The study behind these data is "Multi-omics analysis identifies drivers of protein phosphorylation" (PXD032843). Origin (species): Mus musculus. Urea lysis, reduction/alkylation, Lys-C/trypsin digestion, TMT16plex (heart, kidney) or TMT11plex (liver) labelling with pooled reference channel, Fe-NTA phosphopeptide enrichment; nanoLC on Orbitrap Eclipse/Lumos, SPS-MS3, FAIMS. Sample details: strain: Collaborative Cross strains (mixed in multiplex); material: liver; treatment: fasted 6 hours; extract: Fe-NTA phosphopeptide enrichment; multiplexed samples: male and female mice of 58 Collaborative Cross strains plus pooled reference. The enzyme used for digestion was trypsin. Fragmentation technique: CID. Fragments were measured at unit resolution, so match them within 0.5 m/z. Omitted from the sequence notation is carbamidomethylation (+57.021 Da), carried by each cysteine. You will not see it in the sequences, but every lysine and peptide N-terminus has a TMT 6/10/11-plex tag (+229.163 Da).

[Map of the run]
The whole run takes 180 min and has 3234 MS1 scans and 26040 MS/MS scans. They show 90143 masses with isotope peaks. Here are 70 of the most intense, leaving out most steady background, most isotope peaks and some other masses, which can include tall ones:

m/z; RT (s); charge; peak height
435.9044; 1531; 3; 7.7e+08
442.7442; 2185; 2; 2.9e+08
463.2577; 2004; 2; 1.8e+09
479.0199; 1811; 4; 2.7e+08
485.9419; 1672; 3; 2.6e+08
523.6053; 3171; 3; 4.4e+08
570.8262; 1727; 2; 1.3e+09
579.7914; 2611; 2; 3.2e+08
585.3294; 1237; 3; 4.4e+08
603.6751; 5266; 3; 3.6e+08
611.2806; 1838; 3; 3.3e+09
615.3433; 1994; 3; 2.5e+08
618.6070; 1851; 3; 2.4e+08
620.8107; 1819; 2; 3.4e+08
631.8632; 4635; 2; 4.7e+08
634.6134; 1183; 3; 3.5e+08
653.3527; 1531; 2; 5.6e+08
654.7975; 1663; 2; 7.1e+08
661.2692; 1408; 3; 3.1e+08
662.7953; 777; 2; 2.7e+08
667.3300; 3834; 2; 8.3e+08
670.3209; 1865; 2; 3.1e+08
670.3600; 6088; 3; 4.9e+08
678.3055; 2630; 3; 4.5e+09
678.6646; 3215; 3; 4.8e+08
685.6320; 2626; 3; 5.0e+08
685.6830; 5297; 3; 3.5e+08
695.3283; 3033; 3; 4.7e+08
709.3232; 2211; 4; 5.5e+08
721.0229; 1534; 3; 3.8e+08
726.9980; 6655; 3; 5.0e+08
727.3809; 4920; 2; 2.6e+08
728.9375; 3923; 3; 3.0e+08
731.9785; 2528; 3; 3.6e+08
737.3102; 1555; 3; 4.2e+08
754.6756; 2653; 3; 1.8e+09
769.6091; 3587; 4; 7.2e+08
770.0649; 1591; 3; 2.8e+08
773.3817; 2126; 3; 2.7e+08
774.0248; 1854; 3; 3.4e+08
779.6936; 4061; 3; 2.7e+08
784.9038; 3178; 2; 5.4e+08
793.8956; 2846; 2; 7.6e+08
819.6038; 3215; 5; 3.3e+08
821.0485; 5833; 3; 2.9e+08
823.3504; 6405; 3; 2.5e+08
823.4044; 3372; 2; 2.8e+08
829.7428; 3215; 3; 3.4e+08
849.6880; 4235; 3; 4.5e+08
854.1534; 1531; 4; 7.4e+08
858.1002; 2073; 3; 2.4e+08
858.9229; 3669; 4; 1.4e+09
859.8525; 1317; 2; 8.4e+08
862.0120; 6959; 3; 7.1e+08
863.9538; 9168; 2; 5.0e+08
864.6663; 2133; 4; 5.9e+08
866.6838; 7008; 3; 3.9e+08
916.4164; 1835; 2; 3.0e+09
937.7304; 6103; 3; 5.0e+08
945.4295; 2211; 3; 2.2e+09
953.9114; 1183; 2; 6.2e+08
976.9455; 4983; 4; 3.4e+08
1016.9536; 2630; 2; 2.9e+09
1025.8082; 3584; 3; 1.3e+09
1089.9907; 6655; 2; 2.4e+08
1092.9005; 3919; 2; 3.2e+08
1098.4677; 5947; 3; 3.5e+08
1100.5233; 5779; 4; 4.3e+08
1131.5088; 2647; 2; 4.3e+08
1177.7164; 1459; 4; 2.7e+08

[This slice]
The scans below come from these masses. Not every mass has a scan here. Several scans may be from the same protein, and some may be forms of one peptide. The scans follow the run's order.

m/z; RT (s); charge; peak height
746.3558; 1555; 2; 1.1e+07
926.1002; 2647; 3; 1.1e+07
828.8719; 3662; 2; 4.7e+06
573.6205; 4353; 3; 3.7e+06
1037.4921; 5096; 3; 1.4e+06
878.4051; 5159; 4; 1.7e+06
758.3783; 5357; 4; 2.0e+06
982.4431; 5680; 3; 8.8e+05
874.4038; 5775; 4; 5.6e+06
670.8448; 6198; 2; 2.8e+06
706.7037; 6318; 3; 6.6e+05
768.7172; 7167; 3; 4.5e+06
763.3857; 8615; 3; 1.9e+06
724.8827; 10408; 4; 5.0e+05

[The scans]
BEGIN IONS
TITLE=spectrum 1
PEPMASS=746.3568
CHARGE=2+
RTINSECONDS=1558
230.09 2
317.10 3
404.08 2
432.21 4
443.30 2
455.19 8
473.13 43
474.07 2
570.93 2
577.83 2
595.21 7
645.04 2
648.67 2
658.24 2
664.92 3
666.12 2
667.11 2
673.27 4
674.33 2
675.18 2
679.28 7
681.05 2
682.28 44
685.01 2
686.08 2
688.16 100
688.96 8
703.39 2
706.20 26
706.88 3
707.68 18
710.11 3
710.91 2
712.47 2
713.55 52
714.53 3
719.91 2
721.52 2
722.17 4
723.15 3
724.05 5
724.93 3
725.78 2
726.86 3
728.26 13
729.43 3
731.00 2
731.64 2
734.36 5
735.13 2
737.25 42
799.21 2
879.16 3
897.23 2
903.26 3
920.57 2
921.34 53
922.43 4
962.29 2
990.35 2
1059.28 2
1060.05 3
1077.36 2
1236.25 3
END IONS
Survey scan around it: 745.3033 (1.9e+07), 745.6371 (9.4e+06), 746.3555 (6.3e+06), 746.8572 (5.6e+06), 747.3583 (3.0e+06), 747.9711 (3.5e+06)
Interpreted peaks: 317.10 -> b1, 432.21 -> y4, 473.13 -> b3-H3PO4, 474.07 -> b3-H3PO4 isotope, 595.21 -> y5, 706.20 -> y6-NH3, 737.25 -> prec-H2O++, 921.34 -> y8, 922.43 -> y8 isotope, 962.29 -> b7-H3PO4, 990.35 -> y9-H3PO4, 1077.36 -> y10-H3PO4
Match: SSS(ph)PTQYGLSR - 0.98
Protein: Mitogen-activated protein kinase kinase kinase 20 (Map3k20, Q9ESL4)

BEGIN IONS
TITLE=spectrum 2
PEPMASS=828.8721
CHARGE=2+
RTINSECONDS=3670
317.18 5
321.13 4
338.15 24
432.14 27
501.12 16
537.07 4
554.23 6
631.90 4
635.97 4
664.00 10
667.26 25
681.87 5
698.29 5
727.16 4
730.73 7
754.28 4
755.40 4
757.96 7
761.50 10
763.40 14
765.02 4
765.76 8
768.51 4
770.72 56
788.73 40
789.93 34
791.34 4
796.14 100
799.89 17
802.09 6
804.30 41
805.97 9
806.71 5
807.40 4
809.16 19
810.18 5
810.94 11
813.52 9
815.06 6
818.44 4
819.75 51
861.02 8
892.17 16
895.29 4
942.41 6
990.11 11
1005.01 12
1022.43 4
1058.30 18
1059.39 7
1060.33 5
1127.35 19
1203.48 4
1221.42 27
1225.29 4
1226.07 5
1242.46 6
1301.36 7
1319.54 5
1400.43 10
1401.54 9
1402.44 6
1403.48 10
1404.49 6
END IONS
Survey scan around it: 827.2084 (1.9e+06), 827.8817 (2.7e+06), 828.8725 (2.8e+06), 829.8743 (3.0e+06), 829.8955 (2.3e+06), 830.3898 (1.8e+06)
Interpreted peaks: 317.18 -> b1, 321.13 -> y2-NH3, 338.15 -> y2, 432.14 -> b2, 501.12 -> b3-H3PO4, 537.07 -> y4-NH3, 554.23 -> y4, 664.00 -> b4-H3PO4, 667.26 -> y5, 763.40 -> b5-H3PO4, 796.14 -> y6, 819.75 -> prec-H2O++, 892.17 -> b6-H3PO4, 895.29 -> y7, 990.11 -> b6, 1058.30 -> y8, 1059.39 -> y8 isotope, 1127.35 -> y9-H3PO4, 1221.42 -> b9-H3PO4, 1225.29 -> y9, 1242.46 -> y10-H3PO4, 1301.36 -> b9-H2O, 1319.54 -> b9
Match: SDS(ph)YVELSEYR - 0.99
Protein: Nuclear cap-binding protein subunit 2 (Ncbp2, Q9CQ49)

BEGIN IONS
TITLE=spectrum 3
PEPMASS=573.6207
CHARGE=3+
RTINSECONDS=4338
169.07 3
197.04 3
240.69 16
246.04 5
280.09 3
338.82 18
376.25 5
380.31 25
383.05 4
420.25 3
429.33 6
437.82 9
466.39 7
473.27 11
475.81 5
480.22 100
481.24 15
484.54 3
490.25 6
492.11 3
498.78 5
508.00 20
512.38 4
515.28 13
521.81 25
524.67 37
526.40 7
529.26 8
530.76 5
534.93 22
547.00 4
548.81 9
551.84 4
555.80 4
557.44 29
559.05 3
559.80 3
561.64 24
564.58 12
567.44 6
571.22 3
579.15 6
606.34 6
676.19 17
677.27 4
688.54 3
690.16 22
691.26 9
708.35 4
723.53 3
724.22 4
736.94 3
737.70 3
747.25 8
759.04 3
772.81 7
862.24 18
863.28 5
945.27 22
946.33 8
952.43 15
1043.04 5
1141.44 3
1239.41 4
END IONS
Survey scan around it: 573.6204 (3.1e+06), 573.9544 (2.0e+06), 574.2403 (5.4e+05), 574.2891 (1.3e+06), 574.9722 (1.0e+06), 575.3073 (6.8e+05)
Interpreted peaks: 240.69 -> y4++, 246.04 -> y2, 338.82 -> y6++, 380.31 -> y7-H3PO4++, 383.05 -> y3, 429.33 -> y7++, 437.82 -> y8-H3PO4++, 473.27 -> b7-H3PO4++, 480.22 -> y4, 481.24 -> y4 isotope, 490.25 -> b2, 515.28 -> y9++, 521.81 -> b8-H3PO4++, 530.76 -> y10-H3PO4++, 561.64 -> b8-H2O++, 579.15 -> y5, 676.19 -> y6, 677.27 -> y6 isotope, 690.16 -> b4, 691.26 -> b4 isotope, 747.25 -> b5, 772.81 -> b12++, 862.24 -> b6, 863.28 -> b6 isotope, 945.27 -> b7-H3PO4, 946.33 -> b7-H3PO4 isotope, 1141.44 -> b9-H3PO4, 1239.41 -> b9
Match: LFAEGDT(ph)PVPHAR - 0.99
Protein: Nicotinate-nucleotide pyrophosphorylase [carboxylating] (Qprt, Q91X91)

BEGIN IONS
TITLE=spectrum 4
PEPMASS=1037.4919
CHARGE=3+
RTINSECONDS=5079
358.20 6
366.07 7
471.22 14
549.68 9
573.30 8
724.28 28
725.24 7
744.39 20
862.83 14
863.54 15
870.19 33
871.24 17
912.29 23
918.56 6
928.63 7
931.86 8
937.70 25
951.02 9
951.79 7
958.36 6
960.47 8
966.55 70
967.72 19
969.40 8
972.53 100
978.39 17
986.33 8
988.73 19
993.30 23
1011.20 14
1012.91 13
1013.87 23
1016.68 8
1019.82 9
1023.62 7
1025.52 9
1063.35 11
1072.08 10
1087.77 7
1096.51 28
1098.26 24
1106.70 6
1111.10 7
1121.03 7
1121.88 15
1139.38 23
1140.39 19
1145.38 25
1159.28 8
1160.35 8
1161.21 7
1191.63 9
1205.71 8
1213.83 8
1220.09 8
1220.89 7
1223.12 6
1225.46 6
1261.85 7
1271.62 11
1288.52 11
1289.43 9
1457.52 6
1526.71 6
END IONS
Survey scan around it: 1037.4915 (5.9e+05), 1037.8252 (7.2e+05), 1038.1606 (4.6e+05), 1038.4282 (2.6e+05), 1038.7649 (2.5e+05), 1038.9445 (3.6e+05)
Interpreted peaks: 358.20 -> b1, 471.22 -> b2, 573.30 -> y5, 724.28 -> b5-H3PO4, 725.24 -> b5-H3PO4 isotope, 744.39 -> y14++, 862.83 -> y17-H3PO4++, 863.54 -> y16++, 870.19 -> y8, 871.24 -> y8 isotope, 912.29 -> y17++ or y25-H2O+++, 937.70 -> b15-H3PO4++, 986.33 -> b15++ or b16-H3PO4++, 1063.35 -> b17++, 1072.08 -> b18-H3PO4++, 1096.51 -> y20++, 1121.03 -> b18++, 1139.38 -> y11, 1140.39 -> y11 isotope, 1145.38 -> y21++, 1223.12 -> y23-H3PO4++, 1288.52 -> b9, 1289.43 -> b9 isotope
Match: QIPSS(ph)PLQQPAS(ph)PNHPGDSPLPTEAR - 0.80 / QIPS(ph)SPLQQPAS(ph)PNHPGDSPLPTEAR - 0.15
Protein: Supervillin (Svil, Q8K4L3)

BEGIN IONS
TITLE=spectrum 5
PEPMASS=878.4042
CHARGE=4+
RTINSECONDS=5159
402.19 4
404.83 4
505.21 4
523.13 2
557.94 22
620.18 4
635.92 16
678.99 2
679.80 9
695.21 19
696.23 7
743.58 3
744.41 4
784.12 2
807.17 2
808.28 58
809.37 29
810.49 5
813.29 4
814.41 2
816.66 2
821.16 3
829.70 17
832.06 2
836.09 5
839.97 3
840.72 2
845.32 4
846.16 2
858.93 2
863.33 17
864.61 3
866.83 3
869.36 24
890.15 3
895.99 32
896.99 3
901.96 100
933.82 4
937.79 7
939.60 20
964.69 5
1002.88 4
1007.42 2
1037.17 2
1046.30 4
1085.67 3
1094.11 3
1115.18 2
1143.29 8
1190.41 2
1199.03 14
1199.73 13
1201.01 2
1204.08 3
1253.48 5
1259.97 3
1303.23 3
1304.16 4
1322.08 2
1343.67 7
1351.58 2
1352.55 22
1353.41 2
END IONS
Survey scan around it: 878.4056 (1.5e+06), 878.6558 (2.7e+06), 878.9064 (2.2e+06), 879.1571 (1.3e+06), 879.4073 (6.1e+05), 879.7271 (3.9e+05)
Interpreted peaks: 402.19 -> b2, 505.21 -> y2, 557.94 -> y7++, 620.18 -> y3, 635.92 -> y8++, 679.80 -> y9++, 695.21 -> b5, 696.23 -> b5 isotope, 808.28 -> b6, 809.37 -> b6 isotope, 829.70 -> y18-H2O+++, 863.33 -> y19-H2O+++, 869.36 -> y19+++, 901.96 -> y20+++, 1143.29 -> y16++, 1199.03 -> b19++, 1204.08 -> y18-H3PO4++, 1352.55 -> y20++
Match: TAPPVLPTGYDS(ph)EEEEESRPM(ox)SYDEK - 0.55 / TAPPVLPTGYDSEEEEES(ph)RPM(ox)SYDEK - 0.20 / TAPPVLPT(ph)GYDSEEEEESRPM(ox)SYDEK - 0.05 / TAPPVLPTGY(ph)DSEEEEESRPM(ox)SYDEK - 0.05
Protein: Bromodomain-containing protein 2 (Brd2, Q7JJ13)

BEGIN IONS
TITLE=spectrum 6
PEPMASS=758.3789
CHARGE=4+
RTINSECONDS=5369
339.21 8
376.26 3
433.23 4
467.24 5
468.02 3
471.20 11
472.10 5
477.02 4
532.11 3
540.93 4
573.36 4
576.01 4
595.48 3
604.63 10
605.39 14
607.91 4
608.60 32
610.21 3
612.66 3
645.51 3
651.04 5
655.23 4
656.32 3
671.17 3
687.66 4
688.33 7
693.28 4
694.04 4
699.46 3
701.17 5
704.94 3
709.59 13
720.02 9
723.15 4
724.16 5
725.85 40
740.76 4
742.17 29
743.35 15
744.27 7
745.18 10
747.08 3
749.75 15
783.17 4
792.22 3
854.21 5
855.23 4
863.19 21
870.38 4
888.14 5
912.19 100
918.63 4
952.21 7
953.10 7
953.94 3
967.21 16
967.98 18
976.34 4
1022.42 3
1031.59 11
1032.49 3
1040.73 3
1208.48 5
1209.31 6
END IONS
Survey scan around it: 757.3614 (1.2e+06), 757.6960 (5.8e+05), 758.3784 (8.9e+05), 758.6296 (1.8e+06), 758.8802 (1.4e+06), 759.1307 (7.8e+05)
Interpreted peaks: 471.20 -> b2, 604.63 -> b9++, 608.60 -> y17+++, 655.23 -> b4, 742.17 -> b5, 743.35 -> b5 isotope, 783.17 -> y7, 863.19 -> y16++, 870.38 -> y8, 912.19 -> y17++, 1031.59 -> b18-H3PO4++ or y19-NH3++, 1208.48 -> b9
Match: QIPSSPLQQPAS(ph)PNHPGDSPLPTEAR - 0.75 / QIPSSPLQQPASPNHPGDS(ph)PLPTEAR - 0.15
Protein: Supervillin (Svil, Q8K4L3)

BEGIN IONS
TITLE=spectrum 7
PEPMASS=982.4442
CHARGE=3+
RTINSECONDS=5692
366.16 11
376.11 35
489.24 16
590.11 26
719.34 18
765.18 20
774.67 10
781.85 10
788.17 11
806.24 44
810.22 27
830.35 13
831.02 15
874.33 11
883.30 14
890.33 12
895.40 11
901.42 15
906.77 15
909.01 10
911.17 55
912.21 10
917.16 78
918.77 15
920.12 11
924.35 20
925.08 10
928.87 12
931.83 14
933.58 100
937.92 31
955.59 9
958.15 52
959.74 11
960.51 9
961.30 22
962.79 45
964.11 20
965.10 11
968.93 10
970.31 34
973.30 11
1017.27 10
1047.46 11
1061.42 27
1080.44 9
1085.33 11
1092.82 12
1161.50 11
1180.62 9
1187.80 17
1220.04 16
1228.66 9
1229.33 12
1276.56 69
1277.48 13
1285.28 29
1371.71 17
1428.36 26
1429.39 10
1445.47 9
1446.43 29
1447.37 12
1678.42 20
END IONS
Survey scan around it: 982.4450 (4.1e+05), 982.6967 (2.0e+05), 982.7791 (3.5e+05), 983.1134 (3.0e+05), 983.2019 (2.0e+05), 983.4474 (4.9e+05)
Interpreted peaks: 376.11 -> y1, 489.24 -> y2, 590.11 -> y3, 719.34 -> y4, 765.18 -> b11-H2O++, 774.67 -> b11++, 806.24 -> y5, 874.33 -> b13-H2O++, 883.30 -> b13++ or b5-H2O, 961.30 -> b15-H2O++, 970.31 -> b15++, 1061.42 -> b17-H2O++, 1180.62 -> y9, 1220.04 -> b20-H2O++, 1229.33 -> b20++, 1276.56 -> b21-H2O++, 1285.28 -> b21++, 1428.36 -> b10-H2O, 1446.43 -> b10, 1447.37 -> b10 isotope, 1678.42 -> b12
Match: SES(ph)QCDEDSVTMSSSSLSETLK - 0.75 / S(ph)ESQCDEDSVTMSSSSLSETLK - 0.20
Protein: Hamartin (Tsc1, Q9EP53)

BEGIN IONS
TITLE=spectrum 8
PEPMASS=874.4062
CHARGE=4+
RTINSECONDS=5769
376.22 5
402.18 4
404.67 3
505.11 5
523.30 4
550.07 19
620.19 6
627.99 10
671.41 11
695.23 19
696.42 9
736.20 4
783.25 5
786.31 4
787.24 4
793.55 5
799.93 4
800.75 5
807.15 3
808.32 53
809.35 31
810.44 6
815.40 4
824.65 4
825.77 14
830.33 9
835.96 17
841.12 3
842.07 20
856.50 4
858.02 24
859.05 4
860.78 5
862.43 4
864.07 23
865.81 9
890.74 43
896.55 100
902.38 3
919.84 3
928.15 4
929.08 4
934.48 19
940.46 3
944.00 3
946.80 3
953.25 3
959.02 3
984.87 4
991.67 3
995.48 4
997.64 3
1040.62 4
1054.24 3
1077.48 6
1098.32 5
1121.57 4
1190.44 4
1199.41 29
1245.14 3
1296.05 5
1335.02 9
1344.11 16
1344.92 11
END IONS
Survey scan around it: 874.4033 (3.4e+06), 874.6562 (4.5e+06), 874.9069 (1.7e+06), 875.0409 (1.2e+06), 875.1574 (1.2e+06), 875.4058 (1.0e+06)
Interpreted peaks: 376.22 -> y1, 402.18 -> b2, 505.11 -> y2, 550.07 -> y7++, 620.19 -> y3, 627.99 -> y8++, 671.41 -> y9++ or b11++, 695.23 -> b5, 696.42 -> b5 isotope, 783.25 -> y4, 808.32 -> b6, 809.35 -> b6 isotope, 830.33 -> y18+++, 858.02 -> y19-H2O+++, 864.07 -> y19+++, 896.55 -> y20+++, 934.48 -> y22-H3PO4+++ or y21+++, 1098.32 -> y7, 1199.41 -> b19++, 1245.14 -> y18++, 1335.02 -> y20-H2O++, 1344.11 -> y20++
Match: TAPPVLPTGYDS(ph)EEEEESRPMSYDEK - 0.30 / TAPPVLPTGY(ph)DSEEEEESRPMSYDEK - 0.30 / TAPPVLPT(ph)GYDSEEEEESRPMSYDEK - 0.20 / TAPPVLPTGYDSEEEEES(ph)RPMSYDEK - 0.15
Protein: Bromodomain-containing protein 2 (Brd2, Q7JJ13)

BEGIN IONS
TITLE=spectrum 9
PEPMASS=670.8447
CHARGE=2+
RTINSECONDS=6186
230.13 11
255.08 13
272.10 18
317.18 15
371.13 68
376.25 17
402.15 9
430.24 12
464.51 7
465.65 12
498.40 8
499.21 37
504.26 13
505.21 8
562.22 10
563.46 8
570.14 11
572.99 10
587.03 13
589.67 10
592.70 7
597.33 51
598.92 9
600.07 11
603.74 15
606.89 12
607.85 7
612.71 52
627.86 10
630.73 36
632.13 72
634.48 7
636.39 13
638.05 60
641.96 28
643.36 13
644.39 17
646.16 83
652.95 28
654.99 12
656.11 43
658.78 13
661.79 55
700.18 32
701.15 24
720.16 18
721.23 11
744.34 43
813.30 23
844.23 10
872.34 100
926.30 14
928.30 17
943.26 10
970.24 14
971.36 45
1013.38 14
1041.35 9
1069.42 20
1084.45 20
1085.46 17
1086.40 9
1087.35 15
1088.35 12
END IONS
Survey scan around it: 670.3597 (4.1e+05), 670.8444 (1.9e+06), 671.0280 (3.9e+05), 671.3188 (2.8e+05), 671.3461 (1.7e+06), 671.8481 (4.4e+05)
Interpreted peaks: 255.08 -> y2-NH3, 272.10 -> y2, 317.18 -> b1, 371.13 -> y3, 402.15 -> a2, 430.24 -> b2, 499.21 -> b3-H3PO4, 597.33 -> y5, 661.79 -> prec-H2O++, 744.34 -> y6, 813.30 -> y7-H3PO4, 872.34 -> b6-H3PO4, 1069.42 -> b7
Match: SIS(ph)FPEVPR - 0.99
Protein: Supervillin (Svil, Q8K4L3)

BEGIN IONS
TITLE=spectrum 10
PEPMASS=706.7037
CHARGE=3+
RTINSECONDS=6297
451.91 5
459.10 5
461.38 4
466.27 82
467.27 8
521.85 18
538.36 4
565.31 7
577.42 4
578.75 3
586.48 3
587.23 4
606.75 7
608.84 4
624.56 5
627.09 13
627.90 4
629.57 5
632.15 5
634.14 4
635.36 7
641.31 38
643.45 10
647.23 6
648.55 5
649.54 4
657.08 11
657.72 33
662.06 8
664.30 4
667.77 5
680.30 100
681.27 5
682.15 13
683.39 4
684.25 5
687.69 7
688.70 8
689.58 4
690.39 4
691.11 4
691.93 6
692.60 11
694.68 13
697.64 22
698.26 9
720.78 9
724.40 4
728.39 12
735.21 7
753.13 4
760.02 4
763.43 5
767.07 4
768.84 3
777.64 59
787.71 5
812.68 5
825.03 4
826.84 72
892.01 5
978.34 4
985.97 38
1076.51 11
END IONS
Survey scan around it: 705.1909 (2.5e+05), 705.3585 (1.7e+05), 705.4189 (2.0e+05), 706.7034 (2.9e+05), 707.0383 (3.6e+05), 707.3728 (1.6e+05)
Interpreted peaks: 459.10 -> b3, 466.27 -> y4, 467.27 -> y4 isotope, 521.85 -> y10++, 565.31 -> y5, 643.45 -> b13-H3PO4++, 680.30 -> b6-H2O, 681.27 -> b6-H2O isotope, 692.60 -> b13++, 697.64 -> y15-H3PO4++, 698.26 -> b6, 720.78 -> b14++, 728.39 -> b15-H3PO4++, 777.64 -> b15++, 826.84 -> b16++, 1076.51 -> b10
Match: GGDPAAS(ph)PGGPPLGLVPPPR - 0.90
Protein: Hypermethylated in cancer 1 protein (Hic1, Q9R1Y5)

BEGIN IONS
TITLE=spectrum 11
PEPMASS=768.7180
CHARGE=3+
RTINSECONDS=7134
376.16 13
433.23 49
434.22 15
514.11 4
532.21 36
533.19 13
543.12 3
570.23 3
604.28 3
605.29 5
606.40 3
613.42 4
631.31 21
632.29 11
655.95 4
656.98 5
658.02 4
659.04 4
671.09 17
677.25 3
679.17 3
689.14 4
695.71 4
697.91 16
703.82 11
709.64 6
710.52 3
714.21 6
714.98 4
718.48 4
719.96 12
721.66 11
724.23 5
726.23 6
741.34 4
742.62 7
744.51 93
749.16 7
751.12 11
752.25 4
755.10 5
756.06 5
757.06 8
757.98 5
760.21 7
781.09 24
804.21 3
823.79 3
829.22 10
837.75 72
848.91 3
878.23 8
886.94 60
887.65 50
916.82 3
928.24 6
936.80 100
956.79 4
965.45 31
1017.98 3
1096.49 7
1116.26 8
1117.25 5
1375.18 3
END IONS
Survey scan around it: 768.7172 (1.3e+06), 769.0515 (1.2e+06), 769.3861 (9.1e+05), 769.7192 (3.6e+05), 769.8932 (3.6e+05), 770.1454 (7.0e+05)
Interpreted peaks: 376.16 -> y1, 433.23 -> y2, 434.22 -> y2 isotope, 532.21 -> y3, 533.19 -> y3 isotope, 604.28 -> b4, 613.42 -> y4-H2O, 631.31 -> y4, 632.29 -> y4 isotope, 744.51 -> y5, 781.09 -> b12++, 837.75 -> b13++ or b14-H3PO4++, 878.23 -> b14-H2O++ or b14-NH3++, 886.94 -> b14++, 887.65 -> b15-H3PO4++, 936.80 -> b15++
Match: SATDADM(ox)VNS(ph)GWLVVGK - 0.75 / SAT(ph)DADM(ox)VNSGWLVVGK - 0.10 / S(ph)ATDADM(ox)VNSGWLVVGK - 0.05
Protein: Golgi-specific brefeldin A-resistance guanine nucleotide exchange factor 1 (Gbf1, Q6DFZ1)

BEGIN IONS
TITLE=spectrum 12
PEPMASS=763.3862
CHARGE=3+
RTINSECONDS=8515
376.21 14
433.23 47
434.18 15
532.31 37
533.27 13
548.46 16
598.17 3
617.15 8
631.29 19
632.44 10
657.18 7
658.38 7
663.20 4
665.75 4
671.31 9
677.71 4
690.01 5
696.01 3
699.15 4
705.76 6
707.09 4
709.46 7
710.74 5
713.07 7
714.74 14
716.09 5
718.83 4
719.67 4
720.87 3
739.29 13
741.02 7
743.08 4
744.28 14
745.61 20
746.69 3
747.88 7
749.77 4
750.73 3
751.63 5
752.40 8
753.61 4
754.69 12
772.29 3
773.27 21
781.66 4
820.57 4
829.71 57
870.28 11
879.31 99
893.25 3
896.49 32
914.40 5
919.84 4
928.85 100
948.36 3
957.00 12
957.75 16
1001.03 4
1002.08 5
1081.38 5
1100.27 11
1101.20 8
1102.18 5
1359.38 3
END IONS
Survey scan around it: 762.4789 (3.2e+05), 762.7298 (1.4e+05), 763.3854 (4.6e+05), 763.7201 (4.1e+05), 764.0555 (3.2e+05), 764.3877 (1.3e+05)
Interpreted peaks: 376.21 -> y1, 433.23 -> y2, 434.18 -> y2 isotope, 532.31 -> y3, 533.27 -> y3 isotope, 631.29 -> y4, 657.18 -> b5-H3PO4, 744.28 -> y5, 772.29 -> b6-H3PO4, 773.27 -> b12++, 829.71 -> b13++ or b14-H3PO4++, 870.28 -> b6, 879.31 -> b14++ or b15-H3PO4++, 928.85 -> b15++, 957.00 -> b16++, 1100.27 -> b8, 1101.20 -> b8 isotope
Match: SAT(ph)DADMVNSGWLVVGK - 0.70 / S(ph)ATDADMVNSGWLVVGK - 0.25
Protein: Golgi-specific brefeldin A-resistance guanine nucleotide exchange factor 1 (Gbf1, Q6DFZ1)

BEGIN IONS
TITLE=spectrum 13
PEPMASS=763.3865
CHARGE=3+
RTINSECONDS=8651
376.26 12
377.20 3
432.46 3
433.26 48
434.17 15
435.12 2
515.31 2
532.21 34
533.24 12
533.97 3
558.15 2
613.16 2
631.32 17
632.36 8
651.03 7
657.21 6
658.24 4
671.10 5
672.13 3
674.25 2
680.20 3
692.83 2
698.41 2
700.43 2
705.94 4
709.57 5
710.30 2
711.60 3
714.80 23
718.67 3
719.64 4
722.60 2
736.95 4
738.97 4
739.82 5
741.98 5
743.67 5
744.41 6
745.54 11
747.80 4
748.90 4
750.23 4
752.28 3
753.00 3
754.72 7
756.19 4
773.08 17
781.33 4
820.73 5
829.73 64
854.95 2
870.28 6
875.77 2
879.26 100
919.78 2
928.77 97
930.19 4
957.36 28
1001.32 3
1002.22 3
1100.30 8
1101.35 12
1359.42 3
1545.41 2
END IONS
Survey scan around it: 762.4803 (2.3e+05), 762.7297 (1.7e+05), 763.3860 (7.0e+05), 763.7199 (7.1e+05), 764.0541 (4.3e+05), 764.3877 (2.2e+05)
Interpreted peaks: 376.26 -> y1, 377.20 -> y1 isotope, 433.26 -> y2, 434.17 -> y2 isotope, 515.31 -> y3-NH3, 532.21 -> y3, 533.24 -> y3 isotope, 631.32 -> y4, 632.36 -> y4 isotope, 657.21 -> b5-H3PO4, 744.41 -> y5, 773.08 -> b12++, 829.73 -> b13++ or b14-H3PO4++, 870.28 -> b6, 879.26 -> b14++ or b15-H3PO4++, 928.77 -> b15++, 957.36 -> b16++, 1001.32 -> b7, 1002.22 -> b7 isotope, 1100.30 -> b8
Match: SAT(ph)DADMVNSGWLVVGK - 0.60 / S(ph)ATDADMVNSGWLVVGK - 0.40
Protein: Golgi-specific brefeldin A-resistance guanine nucleotide exchange factor 1 (Gbf1, Q6DFZ1)

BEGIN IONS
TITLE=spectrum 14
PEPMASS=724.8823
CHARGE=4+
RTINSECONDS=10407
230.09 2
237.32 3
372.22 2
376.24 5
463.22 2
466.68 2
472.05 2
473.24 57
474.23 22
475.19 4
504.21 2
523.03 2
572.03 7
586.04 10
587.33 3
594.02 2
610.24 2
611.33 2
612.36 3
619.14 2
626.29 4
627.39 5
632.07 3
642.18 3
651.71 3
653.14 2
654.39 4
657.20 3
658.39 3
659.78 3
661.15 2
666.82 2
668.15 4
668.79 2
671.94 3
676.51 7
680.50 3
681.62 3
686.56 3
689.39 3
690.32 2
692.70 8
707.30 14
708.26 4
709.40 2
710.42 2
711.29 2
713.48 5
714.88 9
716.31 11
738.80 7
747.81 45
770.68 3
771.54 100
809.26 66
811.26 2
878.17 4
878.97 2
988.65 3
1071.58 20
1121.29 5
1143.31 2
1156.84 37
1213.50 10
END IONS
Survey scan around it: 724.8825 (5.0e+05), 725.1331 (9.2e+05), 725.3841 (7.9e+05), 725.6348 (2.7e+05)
Interpreted peaks: 376.24 -> y1, 473.24 -> y2 or b3, 586.04 -> y13+++ or y3, 668.79 -> b11++, 878.17 -> y13++
Match: GVSFGS(ph)GQLPPYDHLFEVALPK - 0.45 / GVS(ph)FGSGQLPPYDHLFEVALPK - 0.45
Protein: Hamartin (Tsc1, Q9EP53)

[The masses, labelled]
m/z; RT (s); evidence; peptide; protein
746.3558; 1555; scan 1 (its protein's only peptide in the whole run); SSS(ph)PTQYGLSR; Map3k20 (rests on one peptide)
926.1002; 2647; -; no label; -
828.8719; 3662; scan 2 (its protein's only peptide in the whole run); SDS(ph)YVELSEYR; Ncbp2 (rests on one peptide)
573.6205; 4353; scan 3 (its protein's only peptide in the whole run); LFAEGDT(ph)PVPHAR; Qprt (rests on one peptide)
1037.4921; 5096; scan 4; QIPSS(ph)PLQQPAS(ph)PNHPGDSPLPTEAR (site uncertain); Svil
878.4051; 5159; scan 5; TAPPVLPTGYDS(ph)EEEEESRPM(ox)SYDEK (site uncertain); Brd2
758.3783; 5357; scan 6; QIPSSPLQQPAS(ph)PNHPGDSPLPTEAR (site uncertain); Svil
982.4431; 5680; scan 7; SES(ph)QCDEDSVTMSSSSLSETLK (site uncertain); Tsc1
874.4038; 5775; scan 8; TAPPVLPTGYDS(ph)EEEEESRPMSYDEK (site uncertain); Brd2
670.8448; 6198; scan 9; SIS(ph)FPEVPR; Svil
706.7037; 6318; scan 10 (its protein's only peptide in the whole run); GGDPAAS(ph)PGGPPLGLVPPPR; Hic1 (rests on one peptide)
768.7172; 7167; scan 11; SATDADM(ox)VNS(ph)GWLVVGK (site uncertain); Gbf1
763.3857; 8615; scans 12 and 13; SAT(ph)DADMVNSGWLVVGK (site uncertain); Gbf1
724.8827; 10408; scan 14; GVSFGS(ph)GQLPPYDHLFEVALPK (site uncertain); Tsc1

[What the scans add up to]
- Scans 4, 6 and 9: 2 peptides of Supervillin (Svil, Q8K4L3). These scans cover residues 218-226 and 230-255 of its 2170 residues.
- Scans 7 and 14: 2 peptides of Hamartin (Tsc1, Q9EP53). These scans cover residues 590-611 and 1094-1115 of its 1161 residues.